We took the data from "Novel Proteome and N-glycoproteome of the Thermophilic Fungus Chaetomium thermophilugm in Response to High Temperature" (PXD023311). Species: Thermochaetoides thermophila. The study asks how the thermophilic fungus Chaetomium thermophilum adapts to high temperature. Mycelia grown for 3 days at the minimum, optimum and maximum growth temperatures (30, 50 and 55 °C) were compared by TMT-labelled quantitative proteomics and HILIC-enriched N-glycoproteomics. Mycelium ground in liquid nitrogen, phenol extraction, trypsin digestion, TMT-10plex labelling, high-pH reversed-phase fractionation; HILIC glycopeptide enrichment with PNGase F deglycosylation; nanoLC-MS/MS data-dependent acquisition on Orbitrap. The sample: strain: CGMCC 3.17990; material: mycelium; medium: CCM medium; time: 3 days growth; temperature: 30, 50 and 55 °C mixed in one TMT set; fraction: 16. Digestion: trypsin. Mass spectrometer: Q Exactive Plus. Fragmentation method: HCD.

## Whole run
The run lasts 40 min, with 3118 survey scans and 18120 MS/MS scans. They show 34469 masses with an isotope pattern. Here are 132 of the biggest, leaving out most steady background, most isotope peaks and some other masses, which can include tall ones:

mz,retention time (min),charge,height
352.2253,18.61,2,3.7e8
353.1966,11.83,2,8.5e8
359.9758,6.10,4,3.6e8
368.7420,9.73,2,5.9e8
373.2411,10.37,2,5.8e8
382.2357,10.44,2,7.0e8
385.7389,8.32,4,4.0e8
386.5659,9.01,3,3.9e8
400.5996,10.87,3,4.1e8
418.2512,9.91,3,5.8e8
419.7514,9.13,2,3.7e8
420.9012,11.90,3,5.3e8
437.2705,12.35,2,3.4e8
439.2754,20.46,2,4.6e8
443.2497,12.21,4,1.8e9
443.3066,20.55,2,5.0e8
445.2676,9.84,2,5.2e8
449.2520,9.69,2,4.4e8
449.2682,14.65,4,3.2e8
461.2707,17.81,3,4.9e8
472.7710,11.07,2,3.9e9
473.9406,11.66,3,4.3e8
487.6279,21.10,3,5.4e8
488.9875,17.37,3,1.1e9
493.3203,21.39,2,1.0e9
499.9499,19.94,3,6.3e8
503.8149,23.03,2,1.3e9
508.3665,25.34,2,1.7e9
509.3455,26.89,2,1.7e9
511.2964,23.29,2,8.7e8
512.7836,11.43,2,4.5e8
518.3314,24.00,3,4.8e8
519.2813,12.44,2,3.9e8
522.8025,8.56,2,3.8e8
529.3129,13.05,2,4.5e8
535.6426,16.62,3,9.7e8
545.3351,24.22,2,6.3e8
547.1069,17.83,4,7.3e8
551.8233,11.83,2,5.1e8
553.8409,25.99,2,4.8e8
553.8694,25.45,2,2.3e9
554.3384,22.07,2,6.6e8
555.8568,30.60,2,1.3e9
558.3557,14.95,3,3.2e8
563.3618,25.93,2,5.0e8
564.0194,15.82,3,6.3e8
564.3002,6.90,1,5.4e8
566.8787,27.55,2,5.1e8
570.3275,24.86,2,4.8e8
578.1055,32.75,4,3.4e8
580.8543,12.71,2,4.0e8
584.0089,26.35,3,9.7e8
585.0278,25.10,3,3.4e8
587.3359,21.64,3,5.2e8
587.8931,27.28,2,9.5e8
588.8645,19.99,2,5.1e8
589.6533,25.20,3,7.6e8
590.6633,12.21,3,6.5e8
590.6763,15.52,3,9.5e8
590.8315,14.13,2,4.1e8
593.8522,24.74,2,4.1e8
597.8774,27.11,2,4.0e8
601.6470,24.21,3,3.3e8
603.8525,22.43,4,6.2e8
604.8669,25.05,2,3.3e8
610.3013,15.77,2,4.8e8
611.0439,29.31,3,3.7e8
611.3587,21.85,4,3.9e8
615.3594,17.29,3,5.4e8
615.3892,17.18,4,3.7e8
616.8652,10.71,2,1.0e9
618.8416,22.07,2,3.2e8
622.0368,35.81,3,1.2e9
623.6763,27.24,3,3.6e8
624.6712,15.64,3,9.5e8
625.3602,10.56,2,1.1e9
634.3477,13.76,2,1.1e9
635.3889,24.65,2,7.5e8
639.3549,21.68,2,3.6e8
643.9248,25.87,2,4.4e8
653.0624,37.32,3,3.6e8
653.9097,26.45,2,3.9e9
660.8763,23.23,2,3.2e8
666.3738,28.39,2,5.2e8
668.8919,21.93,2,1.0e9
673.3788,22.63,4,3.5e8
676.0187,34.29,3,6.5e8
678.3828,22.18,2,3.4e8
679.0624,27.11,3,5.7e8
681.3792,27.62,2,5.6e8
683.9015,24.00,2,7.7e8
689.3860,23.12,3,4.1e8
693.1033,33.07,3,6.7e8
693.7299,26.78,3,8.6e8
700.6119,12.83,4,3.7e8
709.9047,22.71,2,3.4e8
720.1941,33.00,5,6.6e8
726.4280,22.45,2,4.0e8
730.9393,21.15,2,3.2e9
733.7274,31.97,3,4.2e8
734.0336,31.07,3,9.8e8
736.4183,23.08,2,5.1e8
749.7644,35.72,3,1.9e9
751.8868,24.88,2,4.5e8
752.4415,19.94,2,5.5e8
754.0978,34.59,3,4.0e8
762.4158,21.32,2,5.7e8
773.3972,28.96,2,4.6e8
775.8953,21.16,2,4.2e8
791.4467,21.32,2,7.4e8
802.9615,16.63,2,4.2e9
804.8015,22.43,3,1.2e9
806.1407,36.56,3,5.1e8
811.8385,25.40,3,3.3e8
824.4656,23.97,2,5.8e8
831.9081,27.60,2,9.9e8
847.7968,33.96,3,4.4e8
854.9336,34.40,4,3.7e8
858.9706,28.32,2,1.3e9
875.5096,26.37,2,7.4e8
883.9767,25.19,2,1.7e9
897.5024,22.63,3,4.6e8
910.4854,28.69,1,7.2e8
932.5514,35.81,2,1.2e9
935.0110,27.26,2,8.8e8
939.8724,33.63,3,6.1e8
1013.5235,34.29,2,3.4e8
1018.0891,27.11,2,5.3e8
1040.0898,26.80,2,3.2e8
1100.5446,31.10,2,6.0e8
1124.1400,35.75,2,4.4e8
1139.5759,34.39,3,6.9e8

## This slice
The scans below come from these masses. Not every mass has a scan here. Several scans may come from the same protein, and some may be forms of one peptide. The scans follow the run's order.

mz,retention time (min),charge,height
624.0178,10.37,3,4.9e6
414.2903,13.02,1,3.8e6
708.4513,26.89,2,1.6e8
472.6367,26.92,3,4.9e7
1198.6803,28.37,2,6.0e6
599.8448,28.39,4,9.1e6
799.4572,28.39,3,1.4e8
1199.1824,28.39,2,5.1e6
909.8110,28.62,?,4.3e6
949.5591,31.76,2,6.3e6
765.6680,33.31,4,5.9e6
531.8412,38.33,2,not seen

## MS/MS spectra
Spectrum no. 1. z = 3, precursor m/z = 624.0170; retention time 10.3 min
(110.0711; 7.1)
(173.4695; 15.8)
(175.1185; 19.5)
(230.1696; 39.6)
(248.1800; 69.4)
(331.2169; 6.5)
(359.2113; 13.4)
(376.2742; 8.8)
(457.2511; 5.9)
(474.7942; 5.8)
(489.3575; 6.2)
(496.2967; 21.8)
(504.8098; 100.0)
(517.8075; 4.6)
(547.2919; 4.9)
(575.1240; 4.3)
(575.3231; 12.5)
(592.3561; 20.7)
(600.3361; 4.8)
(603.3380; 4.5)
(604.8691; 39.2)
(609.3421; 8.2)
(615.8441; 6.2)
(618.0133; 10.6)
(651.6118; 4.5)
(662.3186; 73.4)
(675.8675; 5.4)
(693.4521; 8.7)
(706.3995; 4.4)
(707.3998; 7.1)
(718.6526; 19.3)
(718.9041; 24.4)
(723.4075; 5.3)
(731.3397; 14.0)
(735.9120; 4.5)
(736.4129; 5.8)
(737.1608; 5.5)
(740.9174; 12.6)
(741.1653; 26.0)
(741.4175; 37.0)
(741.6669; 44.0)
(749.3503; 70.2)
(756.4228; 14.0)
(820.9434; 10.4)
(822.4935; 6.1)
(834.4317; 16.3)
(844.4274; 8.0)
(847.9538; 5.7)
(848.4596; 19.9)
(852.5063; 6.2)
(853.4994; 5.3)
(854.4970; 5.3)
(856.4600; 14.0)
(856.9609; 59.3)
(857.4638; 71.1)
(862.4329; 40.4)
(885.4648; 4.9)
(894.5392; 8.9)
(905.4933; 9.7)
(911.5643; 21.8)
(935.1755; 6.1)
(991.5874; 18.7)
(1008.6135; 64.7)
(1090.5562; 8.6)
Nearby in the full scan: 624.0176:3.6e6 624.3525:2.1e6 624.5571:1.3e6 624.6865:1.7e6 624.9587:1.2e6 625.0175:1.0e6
Candidate: [+229.1629]-ETSDSIPPK[+229.1629]GPQR (0.99)
Marked peaks:
(110.0711; 7.1) [?]
(173.4695; 15.8) [?]
(175.1185; 19.5) [y1]
(230.1696; 39.6) [intact tag]
(248.1800; 69.4) [?]
(331.2169; 6.5) [a1]
(359.2113; 13.4) [b1]
(376.2742; 8.8) [?]
(457.2511; 5.9) [y4]
(474.7942; 5.8) [?]
(489.3575; 6.2) [?]
(496.2967; 21.8) [y7-17^2]
(504.8098; 100.0) [y7^2]
(517.8075; 4.6) [?]
(547.2919; 4.9) [b3]
(575.1240; 4.3) [?]
(575.3231; 12.5) [?]
(592.3561; 20.7) [?]
(600.3361; 4.8) [?]
(603.3380; 4.5) [?]
(604.8691; 39.2) [y9^2]
(609.3421; 8.2) [?]
(615.8441; 6.2) [?]
(618.0133; 10.6) [prec-18^3]
(651.6118; 4.5) [?]
(662.3186; 73.4) [b4]
(675.8675; 5.4) [?]
(693.4521; 8.7) [?]
(706.3995; 4.4) [?]
(707.3998; 7.1) [b9^2]
(718.6526; 19.3) [?]
(718.9041; 24.4) [?]
(723.4075; 5.3) [?]
(731.3397; 14.0) [b5-18]
(735.9120; 4.5) [b10^2]
(736.4129; 5.8) [b10^2+i]
(737.1608; 5.5) [?]
(740.9174; 12.6) [?]
(741.1653; 26.0) [?]
(741.4175; 37.0) [?]
(741.6669; 44.0) [?]
(749.3503; 70.2) [b5]
(756.4228; 14.0) [y12^2]
(820.9434; 10.4) [?]
(822.4935; 6.1) [?]
(834.4317; 16.3) [?]
(844.4274; 8.0) [b6-18]
(847.9538; 5.7) [?]
(848.4596; 19.9) [?]
(852.5063; 6.2) [?]
(853.4994; 5.3) [?]
(854.4970; 5.3) [?]
(856.4600; 14.0) [?]
(856.9609; 59.3) [?]
(857.4638; 71.1) [?]
(862.4329; 40.4) [b6]
(885.4648; 4.9) [?]
(894.5392; 8.9) [y6-17]
(905.4933; 9.7) [?]
(911.5643; 21.8) [y6]
(935.1755; 6.1) [?]
(991.5874; 18.7) [y7-17]
(1008.6135; 64.7) [y7]
(1090.5562; 8.6) [?]

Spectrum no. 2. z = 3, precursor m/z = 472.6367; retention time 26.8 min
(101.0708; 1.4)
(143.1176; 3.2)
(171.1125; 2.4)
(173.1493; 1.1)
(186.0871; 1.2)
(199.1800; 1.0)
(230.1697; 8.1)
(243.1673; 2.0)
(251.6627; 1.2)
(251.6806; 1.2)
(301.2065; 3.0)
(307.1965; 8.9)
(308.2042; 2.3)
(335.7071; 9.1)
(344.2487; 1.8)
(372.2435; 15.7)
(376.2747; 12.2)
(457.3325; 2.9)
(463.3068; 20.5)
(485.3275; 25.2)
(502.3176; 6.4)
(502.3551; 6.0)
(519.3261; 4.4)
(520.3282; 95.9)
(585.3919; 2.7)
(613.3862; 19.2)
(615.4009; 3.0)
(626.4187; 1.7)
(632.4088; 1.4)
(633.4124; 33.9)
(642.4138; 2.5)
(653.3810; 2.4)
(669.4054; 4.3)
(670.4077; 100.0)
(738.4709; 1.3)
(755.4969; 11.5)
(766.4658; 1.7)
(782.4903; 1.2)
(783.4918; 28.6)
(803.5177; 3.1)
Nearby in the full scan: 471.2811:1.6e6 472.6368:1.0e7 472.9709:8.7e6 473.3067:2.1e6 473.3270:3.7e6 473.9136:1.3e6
Candidate: [+229.1629]-AALQGLLGSK[+229.1629] (0.99)
Marked peaks:
(101.0708; 1.4) [imm(Q)]
(143.1176; 3.2) [int GL-28]
(171.1125; 2.4) [int GL]
(173.1493; 1.1) [?]
(186.0871; 1.2) [int QG]
(199.1800; 1.0) [?]
(230.1697; 8.1) [intact tag]
(243.1673; 2.0) [?]
(251.6627; 1.2) [y3-18^2]
(251.6806; 1.2) [?]
(301.2065; 3.0) [b1]
(307.1965; 8.9) [?]
(308.2042; 2.3) [y4-18^2]
(335.7071; 9.1) [?]
(344.2487; 1.8) [a2]
(372.2435; 15.7) [b2]
(376.2747; 12.2) [y1]
(457.3325; 2.9) [a3]
(463.3068; 20.5) [y2]
(485.3275; 25.2) [b3]
(502.3176; 6.4) [y3-18]
(502.3551; 6.0) [?]
(519.3261; 4.4) [?]
(520.3282; 95.9) [y3]
(585.3919; 2.7) [a4]
(613.3862; 19.2) [b4]
(615.4009; 3.0) [y4-18]
(626.4187; 1.7) [?]
(632.4088; 1.4) [?]
(633.4124; 33.9) [y4]
(642.4138; 2.5) [a5]
(653.3810; 2.4) [b5-17]
(669.4054; 4.3) [?]
(670.4077; 100.0) [b5]
(738.4709; 1.3) [?]
(755.4969; 11.5) [a6]
(766.4658; 1.7) [b6-17]
(782.4903; 1.2) [?]
(783.4918; 28.6) [b6]
(803.5177; 3.1) [y6]

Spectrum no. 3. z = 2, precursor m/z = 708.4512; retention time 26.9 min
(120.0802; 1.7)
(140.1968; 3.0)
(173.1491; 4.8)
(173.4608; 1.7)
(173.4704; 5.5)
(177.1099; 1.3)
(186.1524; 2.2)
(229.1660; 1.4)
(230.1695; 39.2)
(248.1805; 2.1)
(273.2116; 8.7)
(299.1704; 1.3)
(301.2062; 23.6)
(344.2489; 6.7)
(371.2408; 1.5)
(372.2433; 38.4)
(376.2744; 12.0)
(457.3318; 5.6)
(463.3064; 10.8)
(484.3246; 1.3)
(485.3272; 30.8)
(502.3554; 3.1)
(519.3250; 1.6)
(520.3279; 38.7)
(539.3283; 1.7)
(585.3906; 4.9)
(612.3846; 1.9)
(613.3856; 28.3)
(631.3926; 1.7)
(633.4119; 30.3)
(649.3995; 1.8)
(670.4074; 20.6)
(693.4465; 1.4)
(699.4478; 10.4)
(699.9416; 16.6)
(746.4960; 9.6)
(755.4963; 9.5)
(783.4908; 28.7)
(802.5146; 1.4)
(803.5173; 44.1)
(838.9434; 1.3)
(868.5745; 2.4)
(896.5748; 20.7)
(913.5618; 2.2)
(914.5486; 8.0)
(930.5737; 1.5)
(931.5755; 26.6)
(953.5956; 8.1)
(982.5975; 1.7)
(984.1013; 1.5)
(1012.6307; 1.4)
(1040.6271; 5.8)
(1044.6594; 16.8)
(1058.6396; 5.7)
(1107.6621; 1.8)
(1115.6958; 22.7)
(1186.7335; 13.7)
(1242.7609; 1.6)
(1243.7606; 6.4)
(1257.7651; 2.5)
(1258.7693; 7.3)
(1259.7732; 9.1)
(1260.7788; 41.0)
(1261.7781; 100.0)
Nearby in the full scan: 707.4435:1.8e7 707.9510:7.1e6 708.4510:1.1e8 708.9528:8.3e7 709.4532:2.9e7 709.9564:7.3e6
Same neutral mass as scan 2, at another charge and at about the same time. Shared peaks include scan 2's b4, b5, b6, y1, y2, y3, y4 and y6.
Candidate: [+229.1629]-AALQGLLGSK[+229.1629] (0.99)
Marked peaks:
(120.0802; 1.7) [?]
(140.1968; 3.0) [?]
(173.1491; 4.8) [?]
(173.4608; 1.7) [?]
(173.4704; 5.5) [?]
(177.1099; 1.3) [?]
(186.1524; 2.2) [?]
(229.1660; 1.4) [?]
(230.1695; 39.2) [intact tag]
(248.1805; 2.1) [?]
(273.2116; 8.7) [a1]
(299.1704; 1.3) [int LQG]
(301.2062; 23.6) [b1]
(344.2489; 6.7) [a2]
(371.2408; 1.5) [?]
(372.2433; 38.4) [b2]
(376.2744; 12.0) [y1]
(457.3318; 5.6) [a3]
(463.3064; 10.8) [y2]
(484.3246; 1.3) [?]
(485.3272; 30.8) [b3]
(502.3554; 3.1) [?]
(519.3250; 1.6) [?]
(520.3279; 38.7) [y3]
(539.3283; 1.7) [?]
(585.3906; 4.9) [a4]
(612.3846; 1.9) [?]
(613.3856; 28.3) [b4]
(631.3926; 1.7) [?]
(633.4119; 30.3) [y4]
(649.3995; 1.8) [?]
(670.4074; 20.6) [b5]
(693.4465; 1.4) [?]
(699.4478; 10.4) [prec-18^2]
(699.9416; 16.6) [prec-17^2]
(746.4960; 9.6) [y5]
(755.4963; 9.5) [a6]
(783.4908; 28.7) [b6]
(802.5146; 1.4) [?]
(803.5173; 44.1) [y6]
(838.9434; 1.3) [?]
(868.5745; 2.4) [a7]
(896.5748; 20.7) [b7]
(913.5618; 2.2) [y7-18]
(914.5486; 8.0) [y7-17]
(930.5737; 1.5) [?]
(931.5755; 26.6) [y7]
(953.5956; 8.1) [b8]
(982.5975; 1.7) [?]
(984.1013; 1.5) [?]
(1012.6307; 1.4) [a9]
(1040.6271; 5.8) [b9]
(1044.6594; 16.8) [y8]
(1058.6396; 5.7) [?]
(1107.6621; 1.8) [?]
(1115.6958; 22.7) [y9]
(1186.7335; 13.7) [?]
(1242.7609; 1.6) [?]
(1243.7606; 6.4) [?]
(1257.7651; 2.5) [?]
(1258.7693; 7.3) [?]
(1259.7732; 9.1) [?]
(1260.7788; 41.0) [?]
(1261.7781; 100.0) [?]

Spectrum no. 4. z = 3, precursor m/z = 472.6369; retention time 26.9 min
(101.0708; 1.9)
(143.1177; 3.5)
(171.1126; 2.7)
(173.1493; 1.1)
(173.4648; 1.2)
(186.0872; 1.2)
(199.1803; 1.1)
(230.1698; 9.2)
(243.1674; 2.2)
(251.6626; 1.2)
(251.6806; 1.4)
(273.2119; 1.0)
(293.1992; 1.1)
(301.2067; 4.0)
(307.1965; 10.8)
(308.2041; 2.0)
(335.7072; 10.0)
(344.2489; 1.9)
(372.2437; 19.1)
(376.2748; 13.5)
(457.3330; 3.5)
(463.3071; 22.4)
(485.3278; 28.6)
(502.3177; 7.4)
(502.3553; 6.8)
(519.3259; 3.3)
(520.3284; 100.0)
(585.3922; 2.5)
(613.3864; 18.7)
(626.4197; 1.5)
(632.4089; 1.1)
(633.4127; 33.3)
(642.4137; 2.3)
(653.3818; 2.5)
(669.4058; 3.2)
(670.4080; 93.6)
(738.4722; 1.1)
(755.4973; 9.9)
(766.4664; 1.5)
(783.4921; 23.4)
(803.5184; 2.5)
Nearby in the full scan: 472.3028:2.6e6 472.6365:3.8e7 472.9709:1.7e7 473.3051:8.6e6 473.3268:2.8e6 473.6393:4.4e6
The same precursor as scan 2 and at about the same time. The peaks in common include that scan's b4, b5, b6, y1, y2, y3, y4 and y6.
Candidate: [+229.1629]-AALQGLLGSK[+229.1629] (0.99)
Marked peaks:
(101.0708; 1.9) [imm(Q)]
(143.1177; 3.5) [int GL-28]
(171.1126; 2.7) [int GL]
(173.1493; 1.1) [?]
(173.4648; 1.2) [?]
(186.0872; 1.2) [int QG]
(199.1803; 1.1) [?]
(230.1698; 9.2) [intact tag]
(243.1674; 2.2) [?]
(251.6626; 1.2) [y3-18^2]
(251.6806; 1.4) [?]
(273.2119; 1.0) [a1]
(293.1992; 1.1) [?]
(301.2067; 4.0) [b1]
(307.1965; 10.8) [?]
(308.2041; 2.0) [y4-18^2]
(335.7072; 10.0) [?]
(344.2489; 1.9) [a2]
(372.2437; 19.1) [b2]
(376.2748; 13.5) [y1]
(457.3330; 3.5) [a3]
(463.3071; 22.4) [y2]
(485.3278; 28.6) [b3]
(502.3177; 7.4) [y3-18]
(502.3553; 6.8) [?]
(519.3259; 3.3) [?]
(520.3284; 100.0) [y3]
(585.3922; 2.5) [a4]
(613.3864; 18.7) [b4]
(626.4197; 1.5) [?]
(632.4089; 1.1) [?]
(633.4127; 33.3) [y4]
(642.4137; 2.3) [a5]
(653.3818; 2.5) [b5-17]
(669.4058; 3.2) [?]
(670.4080; 93.6) [b5]
(738.4722; 1.1) [?]
(755.4973; 9.9) [a6]
(766.4664; 1.5) [b6-17]
(783.4921; 23.4) [b6]
(803.5184; 2.5) [y6]

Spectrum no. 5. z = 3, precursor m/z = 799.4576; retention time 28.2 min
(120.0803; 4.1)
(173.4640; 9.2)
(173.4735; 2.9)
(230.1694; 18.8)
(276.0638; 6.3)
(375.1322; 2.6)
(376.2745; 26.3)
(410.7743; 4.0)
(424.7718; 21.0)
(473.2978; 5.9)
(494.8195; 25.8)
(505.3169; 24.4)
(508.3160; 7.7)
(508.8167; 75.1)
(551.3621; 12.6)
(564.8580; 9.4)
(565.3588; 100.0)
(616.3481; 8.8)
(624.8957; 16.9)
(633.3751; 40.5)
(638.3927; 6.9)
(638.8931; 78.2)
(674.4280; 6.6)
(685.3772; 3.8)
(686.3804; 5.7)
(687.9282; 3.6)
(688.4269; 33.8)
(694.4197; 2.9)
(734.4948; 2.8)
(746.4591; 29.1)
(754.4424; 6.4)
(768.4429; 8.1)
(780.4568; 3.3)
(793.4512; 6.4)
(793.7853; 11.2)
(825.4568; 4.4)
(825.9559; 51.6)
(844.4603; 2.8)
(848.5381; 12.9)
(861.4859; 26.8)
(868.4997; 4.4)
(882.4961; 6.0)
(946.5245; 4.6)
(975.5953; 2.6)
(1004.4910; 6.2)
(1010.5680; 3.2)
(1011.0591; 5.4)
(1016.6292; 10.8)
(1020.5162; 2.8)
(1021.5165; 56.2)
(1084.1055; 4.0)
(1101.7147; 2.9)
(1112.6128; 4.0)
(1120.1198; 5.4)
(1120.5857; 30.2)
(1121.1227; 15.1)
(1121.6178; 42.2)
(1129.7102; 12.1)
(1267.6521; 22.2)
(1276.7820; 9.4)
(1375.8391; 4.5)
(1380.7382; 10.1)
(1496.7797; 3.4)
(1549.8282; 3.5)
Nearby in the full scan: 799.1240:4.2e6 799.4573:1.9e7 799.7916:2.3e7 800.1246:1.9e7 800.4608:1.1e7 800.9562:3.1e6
Candidate: [+229.1629]-FK[+229.1629]NPALFVC[+57.0215]DIQEK[+229.1629] (0.99)
Marked peaks:
(120.0803; 4.1) [imm(F)]
(173.4640; 9.2) [?]
(173.4735; 2.9) [?]
(230.1694; 18.8) [intact tag]
(276.0638; 6.3) [int C[+57.0215]D]
(375.1322; 2.6) [int VC[+57.0215]D]
(376.2745; 26.3) [y1]
(410.7743; 4.0) [?]
(424.7718; 21.0) [b3^2]
(473.2978; 5.9) [b4^2]
(494.8195; 25.8) [?]
(505.3169; 24.4) [y2]
(508.3160; 7.7) [?]
(508.8167; 75.1) [b5^2]
(551.3621; 12.6) [?]
(564.8580; 9.4) [?]
(565.3588; 100.0) [b6^2]
(616.3481; 8.8) [y3-17]
(624.8957; 16.9) [?]
(633.3751; 40.5) [y3]
(638.3927; 6.9) [?]
(638.8931; 78.2) [b7^2]
(674.4280; 6.6) [?]
(685.3772; 3.8) [?]
(686.3804; 5.7) [?]
(687.9282; 3.6) [?]
(688.4269; 33.8) [b8^2]
(694.4197; 2.9) [?]
(734.4948; 2.8) [b2]
(746.4591; 29.1) [y4]
(754.4424; 6.4) [?]
(768.4429; 8.1) [b9^2]
(780.4568; 3.3) [?]
(793.4512; 6.4) [prec-18^3]
(793.7853; 11.2) [prec-17^3]
(825.4568; 4.4) [?]
(825.9559; 51.6) [b10^2]
(844.4603; 2.8) [y5-17]
(848.5381; 12.9) [b3]
(861.4859; 26.8) [y5]
(868.4997; 4.4) [?]
(882.4961; 6.0) [b11^2]
(946.5245; 4.6) [b12^2]
(975.5953; 2.6) [?]
(1004.4910; 6.2) [y6-17]
(1010.5680; 3.2) [y13^2]
(1011.0591; 5.4) [?]
(1016.6292; 10.8) [b5]
(1020.5162; 2.8) [?]
(1021.5165; 56.2) [y6]
(1084.1055; 4.0) [?]
(1101.7147; 2.9) [a6]
(1112.6128; 4.0) [?]
(1120.1198; 5.4) [?]
(1120.5857; 30.2) [y7]
(1121.1227; 15.1) [?]
(1121.6178; 42.2) [?]
(1129.7102; 12.1) [b6]
(1267.6521; 22.2) [y8]
(1276.7820; 9.4) [b7]
(1375.8391; 4.5) [b8]
(1380.7382; 10.1) [y9]
(1496.7797; 3.4) [?]
(1549.8282; 3.5) [?]

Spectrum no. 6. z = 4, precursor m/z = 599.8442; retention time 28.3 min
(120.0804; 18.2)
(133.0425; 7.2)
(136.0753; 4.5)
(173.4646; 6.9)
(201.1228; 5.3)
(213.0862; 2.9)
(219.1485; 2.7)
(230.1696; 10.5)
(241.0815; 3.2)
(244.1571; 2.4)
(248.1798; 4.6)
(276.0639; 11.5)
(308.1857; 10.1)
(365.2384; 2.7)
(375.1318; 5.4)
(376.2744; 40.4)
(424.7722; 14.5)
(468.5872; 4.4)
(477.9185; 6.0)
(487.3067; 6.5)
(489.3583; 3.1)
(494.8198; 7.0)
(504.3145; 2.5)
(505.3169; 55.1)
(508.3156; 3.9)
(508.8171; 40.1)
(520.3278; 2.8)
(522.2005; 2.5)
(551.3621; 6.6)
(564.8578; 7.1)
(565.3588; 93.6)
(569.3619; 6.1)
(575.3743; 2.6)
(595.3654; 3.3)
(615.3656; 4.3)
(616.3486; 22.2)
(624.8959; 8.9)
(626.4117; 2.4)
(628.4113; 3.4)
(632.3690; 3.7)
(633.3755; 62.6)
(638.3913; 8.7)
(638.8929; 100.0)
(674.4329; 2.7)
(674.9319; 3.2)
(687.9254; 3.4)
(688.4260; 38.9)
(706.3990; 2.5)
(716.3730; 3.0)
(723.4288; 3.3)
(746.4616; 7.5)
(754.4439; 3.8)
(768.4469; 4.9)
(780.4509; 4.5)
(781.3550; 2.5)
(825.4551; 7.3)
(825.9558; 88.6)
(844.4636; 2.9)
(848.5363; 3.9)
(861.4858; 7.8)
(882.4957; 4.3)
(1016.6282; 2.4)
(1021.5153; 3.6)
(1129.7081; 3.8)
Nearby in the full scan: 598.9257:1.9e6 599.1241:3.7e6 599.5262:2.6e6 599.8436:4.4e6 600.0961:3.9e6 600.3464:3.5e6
Same neutral mass as scan 5, in a different charge state and at about the same time. The peaks in common include scan 5's b10^2, b11^2, y1, y2, y3, y4, y5 and y6.
Candidate: [+229.1629]-FK[+229.1629]NPALFVC[+57.0215]DIQEK[+229.1629] (0.99)
Marked peaks:
(120.0804; 18.2) [imm(F)]
(133.0425; 7.2) [imm(C(cam))]
(136.0753; 4.5) [?]
(173.4646; 6.9) [?]
(201.1228; 5.3) [?]
(213.0862; 2.9) [?]
(219.1485; 2.7) [?]
(230.1696; 10.5) [intact tag]
(241.0815; 3.2) [?]
(244.1571; 2.4) [y2-18^2]
(248.1798; 4.6) [?]
(276.0639; 11.5) [int C[+57.0215]D]
(308.1857; 10.1) [y3-18^2]
(365.2384; 2.7) [?]
(375.1318; 5.4) [int VC[+57.0215]D]
(376.2744; 40.4) [y1]
(424.7722; 14.5) [b3^2]
(468.5872; 4.4) [?]
(477.9185; 6.0) [?]
(487.3067; 6.5) [y2-18]
(489.3583; 3.1) [?]
(494.8198; 7.0) [?]
(504.3145; 2.5) [?]
(505.3169; 55.1) [y2]
(508.3156; 3.9) [?]
(508.8171; 40.1) [b5^2]
(520.3278; 2.8) [?]
(522.2005; 2.5) [int FVC[+57.0215]D]
(551.3621; 6.6) [?]
(564.8578; 7.1) [?]
(565.3588; 93.6) [b6^2]
(569.3619; 6.1) [int K[+229.1629]NP]
(575.3743; 2.6) [?]
(595.3654; 3.3) [?]
(615.3656; 4.3) [y3-18]
(616.3486; 22.2) [y3-17]
(624.8959; 8.9) [?]
(626.4117; 2.4) [?]
(628.4113; 3.4) [?]
(632.3690; 3.7) [?]
(633.3755; 62.6) [y3]
(638.3913; 8.7) [?]
(638.8929; 100.0) [b7^2]
(674.4329; 2.7) [?]
(674.9319; 3.2) [?]
(687.9254; 3.4) [?]
(688.4260; 38.9) [b8^2]
(706.3990; 2.5) [?]
(716.3730; 3.0) [?]
(723.4288; 3.3) [?]
(746.4616; 7.5) [y4]
(754.4439; 3.8) [?]
(768.4469; 4.9) [b9^2]
(780.4509; 4.5) [?]
(781.3550; 2.5) [?]
(825.4551; 7.3) [?]
(825.9558; 88.6) [b10^2]
(844.4636; 2.9) [y5-17]
(848.5363; 3.9) [b3]
(861.4858; 7.8) [y5]
(882.4957; 4.3) [b11^2]
(1016.6282; 2.4) [b5]
(1021.5153; 3.6) [y6]
(1129.7081; 3.8) [b6]

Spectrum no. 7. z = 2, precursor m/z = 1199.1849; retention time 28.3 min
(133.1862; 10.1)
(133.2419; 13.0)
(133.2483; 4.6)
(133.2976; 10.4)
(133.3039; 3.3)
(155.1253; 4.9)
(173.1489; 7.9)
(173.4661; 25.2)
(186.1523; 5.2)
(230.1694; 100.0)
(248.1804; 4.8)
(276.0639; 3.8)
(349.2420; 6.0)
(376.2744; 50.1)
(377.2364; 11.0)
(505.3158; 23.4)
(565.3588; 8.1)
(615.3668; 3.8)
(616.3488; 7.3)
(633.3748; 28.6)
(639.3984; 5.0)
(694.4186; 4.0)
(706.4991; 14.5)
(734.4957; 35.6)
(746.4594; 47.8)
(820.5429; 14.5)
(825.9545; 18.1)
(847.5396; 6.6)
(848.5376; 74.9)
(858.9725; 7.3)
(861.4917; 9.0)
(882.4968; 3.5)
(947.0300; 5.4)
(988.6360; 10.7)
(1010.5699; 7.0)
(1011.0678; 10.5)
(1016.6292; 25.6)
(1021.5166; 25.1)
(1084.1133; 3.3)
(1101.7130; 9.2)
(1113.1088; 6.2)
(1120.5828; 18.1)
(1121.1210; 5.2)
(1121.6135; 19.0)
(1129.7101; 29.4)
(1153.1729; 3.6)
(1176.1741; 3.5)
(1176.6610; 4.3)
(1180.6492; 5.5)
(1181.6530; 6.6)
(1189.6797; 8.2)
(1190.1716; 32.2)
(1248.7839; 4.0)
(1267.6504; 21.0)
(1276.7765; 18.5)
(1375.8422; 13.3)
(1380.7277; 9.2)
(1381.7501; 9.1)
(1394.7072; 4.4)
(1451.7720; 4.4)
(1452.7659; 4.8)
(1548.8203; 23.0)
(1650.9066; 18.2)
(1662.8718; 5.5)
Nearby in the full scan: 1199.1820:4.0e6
Candidate: [+229.1629]-FK[+229.1629]NPALFVC[+57.0215]DIQEK[+229.1629] selected as M+1 (0.99)
Marked peaks:
(133.1862; 10.1) [?]
(133.2419; 13.0) [?]
(133.2483; 4.6) [?]
(133.2976; 10.4) [?]
(133.3039; 3.3) [?]
(155.1253; 4.9) [?]
(173.1489; 7.9) [?]
(173.4661; 25.2) [?]
(186.1523; 5.2) [?]
(230.1694; 100.0) [intact tag]
(248.1804; 4.8) [?]
(276.0639; 3.8) [int C[+57.0215]D]
(349.2420; 6.0) [a1]
(376.2744; 50.1) [y1]
(377.2364; 11.0) [b1]
(505.3158; 23.4) [y2]
(565.3588; 8.1) [?]
(615.3668; 3.8) [y3-18]
(616.3488; 7.3) [y3-17]
(633.3748; 28.6) [y3]
(639.3984; 5.0) [?]
(694.4186; 4.0) [?]
(706.4991; 14.5) [a2]
(734.4957; 35.6) [b2]
(746.4594; 47.8) [y4]
(820.5429; 14.5) [a3]
(825.9545; 18.1) [b10^2]
(847.5396; 6.6) [?]
(848.5376; 74.9) [b3]
(858.9725; 7.3) [?]
(861.4917; 9.0) [y5]
(882.4968; 3.5) [b11^2]
(947.0300; 5.4) [?]
(988.6360; 10.7) [a5]
(1010.5699; 7.0) [y13^2]
(1011.0678; 10.5) [y13^2+i]
(1016.6292; 25.6) [b5]
(1021.5166; 25.1) [y6]
(1084.1133; 3.3) [?]
(1101.7130; 9.2) [a6]
(1113.1088; 6.2) [?]
(1120.5828; 18.1) [y7]
(1121.1210; 5.2) [?]
(1121.6135; 19.0) [?]
(1129.7101; 29.4) [b6]
(1153.1729; 3.6) [?]
(1176.1741; 3.5) [?]
(1176.6610; 4.3) [?]
(1180.6492; 5.5) [?]
(1181.6530; 6.6) [?]
(1189.6797; 8.2) [prec-18^2]
(1190.1716; 32.2) [prec-17^2]
(1248.7839; 4.0) [a7]
(1267.6504; 21.0) [y8]
(1276.7765; 18.5) [b7]
(1375.8422; 13.3) [b8]
(1380.7277; 9.2) [y9]
(1381.7501; 9.1) [?]
(1394.7072; 4.4) [?]
(1451.7720; 4.4) [y10]
(1452.7659; 4.8) [y10+i]
(1548.8203; 23.0) [y11]
(1650.9066; 18.2) [b10]
(1662.8718; 5.5) [y12]

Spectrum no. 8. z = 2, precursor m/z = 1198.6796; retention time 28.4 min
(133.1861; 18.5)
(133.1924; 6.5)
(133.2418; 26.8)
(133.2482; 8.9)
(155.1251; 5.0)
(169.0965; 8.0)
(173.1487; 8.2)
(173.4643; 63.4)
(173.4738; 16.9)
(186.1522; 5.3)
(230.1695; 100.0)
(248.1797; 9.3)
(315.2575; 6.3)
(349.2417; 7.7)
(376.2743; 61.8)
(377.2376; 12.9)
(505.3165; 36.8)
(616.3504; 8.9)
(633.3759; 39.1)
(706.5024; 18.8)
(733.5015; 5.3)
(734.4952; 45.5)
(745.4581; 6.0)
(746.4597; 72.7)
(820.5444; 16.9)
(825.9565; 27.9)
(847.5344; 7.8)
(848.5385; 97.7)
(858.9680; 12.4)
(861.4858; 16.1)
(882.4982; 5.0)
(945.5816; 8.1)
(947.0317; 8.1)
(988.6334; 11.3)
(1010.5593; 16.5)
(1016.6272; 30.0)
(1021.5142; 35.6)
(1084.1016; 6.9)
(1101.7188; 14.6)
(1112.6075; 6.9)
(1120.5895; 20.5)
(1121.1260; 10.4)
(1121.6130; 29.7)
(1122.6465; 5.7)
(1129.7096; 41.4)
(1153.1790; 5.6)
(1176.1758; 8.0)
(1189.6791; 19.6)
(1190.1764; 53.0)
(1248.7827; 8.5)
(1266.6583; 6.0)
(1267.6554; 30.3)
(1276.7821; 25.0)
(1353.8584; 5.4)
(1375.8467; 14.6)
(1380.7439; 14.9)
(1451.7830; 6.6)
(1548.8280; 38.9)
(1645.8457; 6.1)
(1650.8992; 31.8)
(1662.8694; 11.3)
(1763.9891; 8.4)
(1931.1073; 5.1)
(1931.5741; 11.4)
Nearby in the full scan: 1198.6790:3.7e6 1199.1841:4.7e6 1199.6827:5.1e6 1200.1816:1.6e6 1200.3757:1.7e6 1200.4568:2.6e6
Same neutral mass as scan 6, in a different charge state and at about the same time. The peaks in common include scan 6's b10^2, b11^2, y1, y2, y3, y4, y5 and y6.
Candidate: [+229.1629]-FK[+229.1629]NPALFVC[+57.0215]DIQEK[+229.1629] (0.99)
Marked peaks:
(133.1861; 18.5) [?]
(133.1924; 6.5) [?]
(133.2418; 26.8) [?]
(133.2482; 8.9) [?]
(155.1251; 5.0) [?]
(169.0965; 8.0) [int PA]
(173.1487; 8.2) [?]
(173.4643; 63.4) [?]
(173.4738; 16.9) [?]
(186.1522; 5.3) [?]
(230.1695; 100.0) [intact tag]
(248.1797; 9.3) [?]
(315.2575; 6.3) [?]
(349.2417; 7.7) [a1]
(376.2743; 61.8) [y1]
(377.2376; 12.9) [b1]
(505.3165; 36.8) [y2]
(616.3504; 8.9) [y3-17]
(633.3759; 39.1) [y3]
(706.5024; 18.8) [a2]
(733.5015; 5.3) [?]
(734.4952; 45.5) [b2]
(745.4581; 6.0) [?]
(746.4597; 72.7) [y4]
(820.5444; 16.9) [a3]
(825.9565; 27.9) [b10^2]
(847.5344; 7.8) [?]
(848.5385; 97.7) [b3]
(858.9680; 12.4) [?]
(861.4858; 16.1) [y5]
(882.4982; 5.0) [b11^2]
(945.5816; 8.1) [b4]
(947.0317; 8.1) [?]
(988.6334; 11.3) [a5]
(1010.5593; 16.5) [y13^2]
(1016.6272; 30.0) [b5]
(1021.5142; 35.6) [y6]
(1084.1016; 6.9) [?]
(1101.7188; 14.6) [a6]
(1112.6075; 6.9) [?]
(1120.5895; 20.5) [y7]
(1121.1260; 10.4) [?]
(1121.6130; 29.7) [?]
(1122.6465; 5.7) [?]
(1129.7096; 41.4) [b6]
(1153.1790; 5.6) [?]
(1176.1758; 8.0) [?]
(1189.6791; 19.6) [prec-18^2]
(1190.1764; 53.0) [prec-17^2]
(1248.7827; 8.5) [a7]
(1266.6583; 6.0) [?]
(1267.6554; 30.3) [y8]
(1276.7821; 25.0) [b7]
(1353.8584; 5.4) [?]
(1375.8467; 14.6) [b8]
(1380.7439; 14.9) [y9]
(1451.7830; 6.6) [y10]
(1548.8280; 38.9) [y11]
(1645.8457; 6.1) [y12-17]
(1650.8992; 31.8) [b10]
(1662.8694; 11.3) [y12]
(1763.9891; 8.4) [b11]
(1931.1073; 5.1) [?]
(1931.5741; 11.4) [?]

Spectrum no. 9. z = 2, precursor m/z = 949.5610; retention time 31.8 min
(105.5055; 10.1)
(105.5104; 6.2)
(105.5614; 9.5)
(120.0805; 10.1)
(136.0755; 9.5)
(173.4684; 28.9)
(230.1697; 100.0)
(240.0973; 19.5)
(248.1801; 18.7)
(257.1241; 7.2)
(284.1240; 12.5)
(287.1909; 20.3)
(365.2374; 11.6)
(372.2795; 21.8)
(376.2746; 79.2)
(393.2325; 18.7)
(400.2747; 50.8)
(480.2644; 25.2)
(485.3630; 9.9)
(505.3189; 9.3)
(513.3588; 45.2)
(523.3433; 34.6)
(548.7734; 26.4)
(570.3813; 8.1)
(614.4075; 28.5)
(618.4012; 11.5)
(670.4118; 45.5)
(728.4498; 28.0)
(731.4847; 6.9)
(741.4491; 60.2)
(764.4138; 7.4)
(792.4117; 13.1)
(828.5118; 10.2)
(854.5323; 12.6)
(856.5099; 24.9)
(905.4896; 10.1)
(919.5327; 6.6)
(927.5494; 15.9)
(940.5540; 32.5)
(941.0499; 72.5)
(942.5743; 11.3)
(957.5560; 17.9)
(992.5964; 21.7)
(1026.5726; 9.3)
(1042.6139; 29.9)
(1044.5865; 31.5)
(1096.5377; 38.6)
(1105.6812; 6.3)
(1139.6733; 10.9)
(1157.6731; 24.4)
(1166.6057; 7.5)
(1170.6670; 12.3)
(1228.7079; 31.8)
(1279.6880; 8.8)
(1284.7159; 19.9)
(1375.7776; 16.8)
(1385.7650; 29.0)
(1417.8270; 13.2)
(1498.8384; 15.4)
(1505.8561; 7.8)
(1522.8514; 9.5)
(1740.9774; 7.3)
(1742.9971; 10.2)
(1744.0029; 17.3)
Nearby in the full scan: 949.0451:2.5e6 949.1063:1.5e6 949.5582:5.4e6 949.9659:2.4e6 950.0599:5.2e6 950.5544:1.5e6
Candidate: [+229.1629]-GILTNQTSIAFFK[+229.1629] (0.99)
Marked peaks:
(105.5055; 10.1) [?]
(105.5104; 6.2) [?]
(105.5614; 9.5) [?]
(120.0805; 10.1) [imm(F)]
(136.0755; 9.5) [?]
(173.4684; 28.9) [?]
(230.1697; 100.0) [intact tag]
(240.0973; 19.5) [?]
(248.1801; 18.7) [?]
(257.1241; 7.2) [?]
(284.1240; 12.5) [?]
(287.1909; 20.3) [b1]
(365.2374; 11.6) [?]
(372.2795; 21.8) [a2]
(376.2746; 79.2) [y1]
(393.2325; 18.7) [?]
(400.2747; 50.8) [b2]
(480.2644; 25.2) [?]
(485.3630; 9.9) [a3]
(505.3189; 9.3) [?]
(513.3588; 45.2) [b3]
(523.3433; 34.6) [y2]
(548.7734; 26.4) [?]
(570.3813; 8.1) [?]
(614.4075; 28.5) [b4]
(618.4012; 11.5) [?]
(670.4118; 45.5) [y3]
(728.4498; 28.0) [b5]
(731.4847; 6.9) [?]
(741.4491; 60.2) [y4]
(764.4138; 7.4) [?]
(792.4117; 13.1) [?]
(828.5118; 10.2) [a6]
(854.5323; 12.6) [y5]
(856.5099; 24.9) [b6]
(905.4896; 10.1) [?]
(919.5327; 6.6) [?]
(927.5494; 15.9) [?]
(940.5540; 32.5) [prec-18^2]
(941.0499; 72.5) [prec-17^2]
(942.5743; 11.3) [?]
(957.5560; 17.9) [b7]
(992.5964; 21.7) [?]
(1026.5726; 9.3) [b8-18]
(1042.6139; 29.9) [y7]
(1044.5865; 31.5) [b8]
(1096.5377; 38.6) [?]
(1105.6812; 6.3) [?]
(1139.6733; 10.9) [?]
(1157.6731; 24.4) [b9]
(1166.6057; 7.5) [?]
(1170.6670; 12.3) [y8]
(1228.7079; 31.8) [b10]
(1279.6880; 8.8) [?]
(1284.7159; 19.9) [y9]
(1375.7776; 16.8) [b11]
(1385.7650; 29.0) [y10]
(1417.8270; 13.2) [?]
(1498.8384; 15.4) [y11]
(1505.8561; 7.8) [?]
(1522.8514; 9.5) [b12]
(1740.9774; 7.3) [?]
(1742.9971; 10.2) [?]
(1744.0029; 17.3) [?]

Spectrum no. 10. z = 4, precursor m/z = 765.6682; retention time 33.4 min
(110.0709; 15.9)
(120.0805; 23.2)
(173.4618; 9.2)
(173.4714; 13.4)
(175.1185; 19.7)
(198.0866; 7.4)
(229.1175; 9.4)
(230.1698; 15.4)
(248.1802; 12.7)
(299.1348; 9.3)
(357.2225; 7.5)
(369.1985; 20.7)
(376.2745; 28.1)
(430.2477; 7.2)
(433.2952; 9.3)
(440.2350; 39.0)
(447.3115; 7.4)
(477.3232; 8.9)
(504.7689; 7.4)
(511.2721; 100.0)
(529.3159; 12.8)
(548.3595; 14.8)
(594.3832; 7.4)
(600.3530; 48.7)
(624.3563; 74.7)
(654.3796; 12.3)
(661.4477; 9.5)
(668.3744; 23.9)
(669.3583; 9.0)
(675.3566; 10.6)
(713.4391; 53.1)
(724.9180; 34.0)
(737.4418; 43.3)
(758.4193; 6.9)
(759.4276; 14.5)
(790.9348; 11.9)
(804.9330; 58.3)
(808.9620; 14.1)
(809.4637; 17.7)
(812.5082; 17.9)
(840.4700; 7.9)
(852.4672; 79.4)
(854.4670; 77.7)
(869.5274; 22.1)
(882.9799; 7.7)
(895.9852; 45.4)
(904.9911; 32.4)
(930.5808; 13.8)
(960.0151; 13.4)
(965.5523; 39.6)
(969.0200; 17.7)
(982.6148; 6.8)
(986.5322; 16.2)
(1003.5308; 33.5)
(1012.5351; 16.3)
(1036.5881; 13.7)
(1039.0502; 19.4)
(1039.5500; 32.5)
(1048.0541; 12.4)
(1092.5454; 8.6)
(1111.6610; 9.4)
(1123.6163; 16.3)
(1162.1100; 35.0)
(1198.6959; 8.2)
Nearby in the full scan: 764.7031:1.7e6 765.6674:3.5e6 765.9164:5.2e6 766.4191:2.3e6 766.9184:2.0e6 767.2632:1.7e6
Candidate: [+229.1629]-AEVAIVGIESHIC[+57.0215]VTQSALDLLAAGHR (0.99)
Marked peaks:
(110.0709; 15.9) [imm(H)]
(120.0805; 23.2) [?]
(173.4618; 9.2) [?]
(173.4714; 13.4) [?]
(175.1185; 19.7) [y1]
(198.0866; 7.4) [?]
(229.1175; 9.4) [int EV]
(230.1698; 15.4) [intact tag]
(248.1802; 12.7) [?]
(299.1348; 9.3) [?]
(357.2225; 7.5) [?]
(369.1985; 20.7) [y3]
(376.2745; 28.1) [?]
(430.2477; 7.2) [b2]
(433.2952; 9.3) [?]
(440.2350; 39.0) [y4]
(447.3115; 7.4) [?]
(477.3232; 8.9) [?]
(504.7689; 7.4) [?]
(511.2721; 100.0) [y5]
(529.3159; 12.8) [b3]
(548.3595; 14.8) [?]
(594.3832; 7.4) [?]
(600.3530; 48.7) [b4]
(624.3563; 74.7) [y6]
(654.3796; 12.3) [?]
(661.4477; 9.5) [?]
(668.3744; 23.9) [b11^2]
(669.3583; 9.0) [?]
(675.3566; 10.6) [?]
(713.4391; 53.1) [b5]
(724.9180; 34.0) [b12^2]
(737.4418; 43.3) [y7]
(758.4193; 6.9) [?]
(759.4276; 14.5) [?]
(790.9348; 11.9) [?]
(804.9330; 58.3) [b13^2]
(808.9620; 14.1) [?]
(809.4637; 17.7) [?]
(812.5082; 17.9) [b6]
(840.4700; 7.9) [?]
(852.4672; 79.4) [y8]
(854.4670; 77.7) [b14^2]
(869.5274; 22.1) [b7]
(882.9799; 7.7) [?]
(895.9852; 45.4) [b15-18^2]
(904.9911; 32.4) [b15^2]
(930.5808; 13.8) [?]
(960.0151; 13.4) [b16-18^2]
(965.5523; 39.6) [y9]
(969.0200; 17.7) [b16^2]
(982.6148; 6.8) [b8]
(986.5322; 16.2) [?]
(1003.5308; 33.5) [b17-18^2]
(1012.5351; 16.3) [b17^2]
(1036.5881; 13.7) [y10]
(1039.0502; 19.4) [b18-18^2]
(1039.5500; 32.5) [b18-17^2]
(1048.0541; 12.4) [b18^2]
(1092.5454; 8.6) [?]
(1111.6610; 9.4) [b9]
(1123.6163; 16.3) [y11]
(1162.1100; 35.0) [b20^2]
(1198.6959; 8.2) [b10]

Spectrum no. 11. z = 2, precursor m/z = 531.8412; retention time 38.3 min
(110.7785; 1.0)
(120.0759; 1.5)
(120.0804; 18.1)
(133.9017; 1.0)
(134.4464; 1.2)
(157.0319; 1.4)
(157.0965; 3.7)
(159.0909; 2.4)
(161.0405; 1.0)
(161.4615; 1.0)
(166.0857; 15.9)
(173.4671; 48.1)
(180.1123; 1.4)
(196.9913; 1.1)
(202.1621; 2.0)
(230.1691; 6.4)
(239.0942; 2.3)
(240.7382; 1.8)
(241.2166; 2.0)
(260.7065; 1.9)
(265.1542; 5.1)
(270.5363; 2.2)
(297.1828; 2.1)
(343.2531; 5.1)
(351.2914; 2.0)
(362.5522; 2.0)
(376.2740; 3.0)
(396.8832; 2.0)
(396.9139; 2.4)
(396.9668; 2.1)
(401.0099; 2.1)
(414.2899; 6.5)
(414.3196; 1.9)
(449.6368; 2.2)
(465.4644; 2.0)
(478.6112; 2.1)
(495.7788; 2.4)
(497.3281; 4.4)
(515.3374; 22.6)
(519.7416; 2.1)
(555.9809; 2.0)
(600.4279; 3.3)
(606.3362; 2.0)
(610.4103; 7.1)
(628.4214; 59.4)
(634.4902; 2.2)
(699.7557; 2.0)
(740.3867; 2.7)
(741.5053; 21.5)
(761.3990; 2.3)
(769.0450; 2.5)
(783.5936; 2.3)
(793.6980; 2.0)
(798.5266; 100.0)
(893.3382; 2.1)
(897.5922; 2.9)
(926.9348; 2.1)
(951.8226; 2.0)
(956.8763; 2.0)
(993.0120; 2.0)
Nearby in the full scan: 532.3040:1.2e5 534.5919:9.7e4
Candidate: [+229.1629]-IATLLGVF (0.99)
Marked peaks:
(110.7785; 1.0) [?]
(120.0759; 1.5) [?]
(120.0804; 18.1) [imm(F)]
(133.9017; 1.0) [?]
(134.4464; 1.2) [?]
(157.0319; 1.4) [?]
(157.0965; 3.7) [int GV]
(159.0909; 2.4) [?]
(161.0405; 1.0) [?]
(161.4615; 1.0) [?]
(166.0857; 15.9) [y1]
(173.4671; 48.1) [?]
(180.1123; 1.4) [?]
(196.9913; 1.1) [?]
(202.1621; 2.0) [?]
(230.1691; 6.4) [intact tag]
(239.0942; 2.3) [?]
(240.7382; 1.8) [?]
(241.2166; 2.0) [?]
(260.7065; 1.9) [?]
(265.1542; 5.1) [y2]
(270.5363; 2.2) [?]
(297.1828; 2.1) [?]
(343.2531; 5.1) [b1]
(351.2914; 2.0) [?]
(362.5522; 2.0) [?]
(376.2740; 3.0) [?]
(396.8832; 2.0) [?]
(396.9139; 2.4) [?]
(396.9668; 2.1) [?]
(401.0099; 2.1) [?]
(414.2899; 6.5) [b2]
(414.3196; 1.9) [?]
(449.6368; 2.2) [?]
(465.4644; 2.0) [?]
(478.6112; 2.1) [?]
(495.7788; 2.4) [?]
(497.3281; 4.4) [b3-18]
(515.3374; 22.6) [b3]
(519.7416; 2.1) [?]
(555.9809; 2.0) [?]
(600.4279; 3.3) [a4]
(606.3362; 2.0) [?]
(610.4103; 7.1) [b4-18]
(628.4214; 59.4) [b4]
(634.4902; 2.2) [?]
(699.7557; 2.0) [?]
(740.3867; 2.7) [?]
(741.5053; 21.5) [b5]
(761.3990; 2.3) [?]
(769.0450; 2.5) [?]
(783.5936; 2.3) [?]
(793.6980; 2.0) [?]
(798.5266; 100.0) [b6]
(893.3382; 2.1) [?]
(897.5922; 2.9) [b7]
(926.9348; 2.1) [?]
(951.8226; 2.0) [?]
(956.8763; 2.0) [?]
(993.0120; 2.0) [?]

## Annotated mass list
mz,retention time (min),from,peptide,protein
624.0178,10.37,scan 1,[+229.1629]-ETSDSIPPK[+229.1629]GPQR,Mitochondrial protein (G0S276)
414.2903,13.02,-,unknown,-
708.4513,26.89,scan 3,[+229.1629]-AALQGLLGSK[+229.1629],Isochorismatase-like domain-containing protein (G0S546)
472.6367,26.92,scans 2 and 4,[+229.1629]-AALQGLLGSK[+229.1629],Isochorismatase-like domain-containing protein (G0S546)
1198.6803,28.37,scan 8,[+229.1629]-FK[+229.1629]NPALFVC[+57.0215]DIQEK[+229.1629],Isochorismatase-like domain-containing protein (G0S546)
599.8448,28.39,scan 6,[+229.1629]-FK[+229.1629]NPALFVC[+57.0215]DIQEK[+229.1629],Isochorismatase-like domain-containing protein (G0S546)
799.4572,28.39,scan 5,[+229.1629]-FK[+229.1629]NPALFVC[+57.0215]DIQEK[+229.1629],Isochorismatase-like domain-containing protein (G0S546)
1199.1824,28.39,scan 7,[+229.1629]-FK[+229.1629]NPALFVC[+57.0215]DIQEK[+229.1629] selected as M+1,Isochorismatase-like domain-containing protein (G0S546)
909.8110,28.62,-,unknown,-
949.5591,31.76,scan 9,[+229.1629]-GILTNQTSIAFFK[+229.1629],Vesicular-fusion protein SEC18 (G0RYH0)
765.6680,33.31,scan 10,[+229.1629]-AEVAIVGIESHIC[+57.0215]VTQSALDLLAAGHR,Isochorismatase-like domain-containing protein (G0S546)
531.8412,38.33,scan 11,[+229.1629]-IATLLGVF,Mitochondrial protein (G0S276)

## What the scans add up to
- Scans 1 and 11: 2 peptides of Mitochondrial protein (CTHT_0016250, G0S276, Chaetomium thermophilum). These scans cover residues 41-48 and 66-78 of its 598 residues.
- Scans 2, 3, 4, 5, 6, 7, 8 and 10: 3 peptides of Isochorismatase-like domain-containing protein (CTHT_0024050, G0S546, Chaetomium thermophilum). These scans cover residues 10-23, 110-136 and 201-210 of its 211 residues.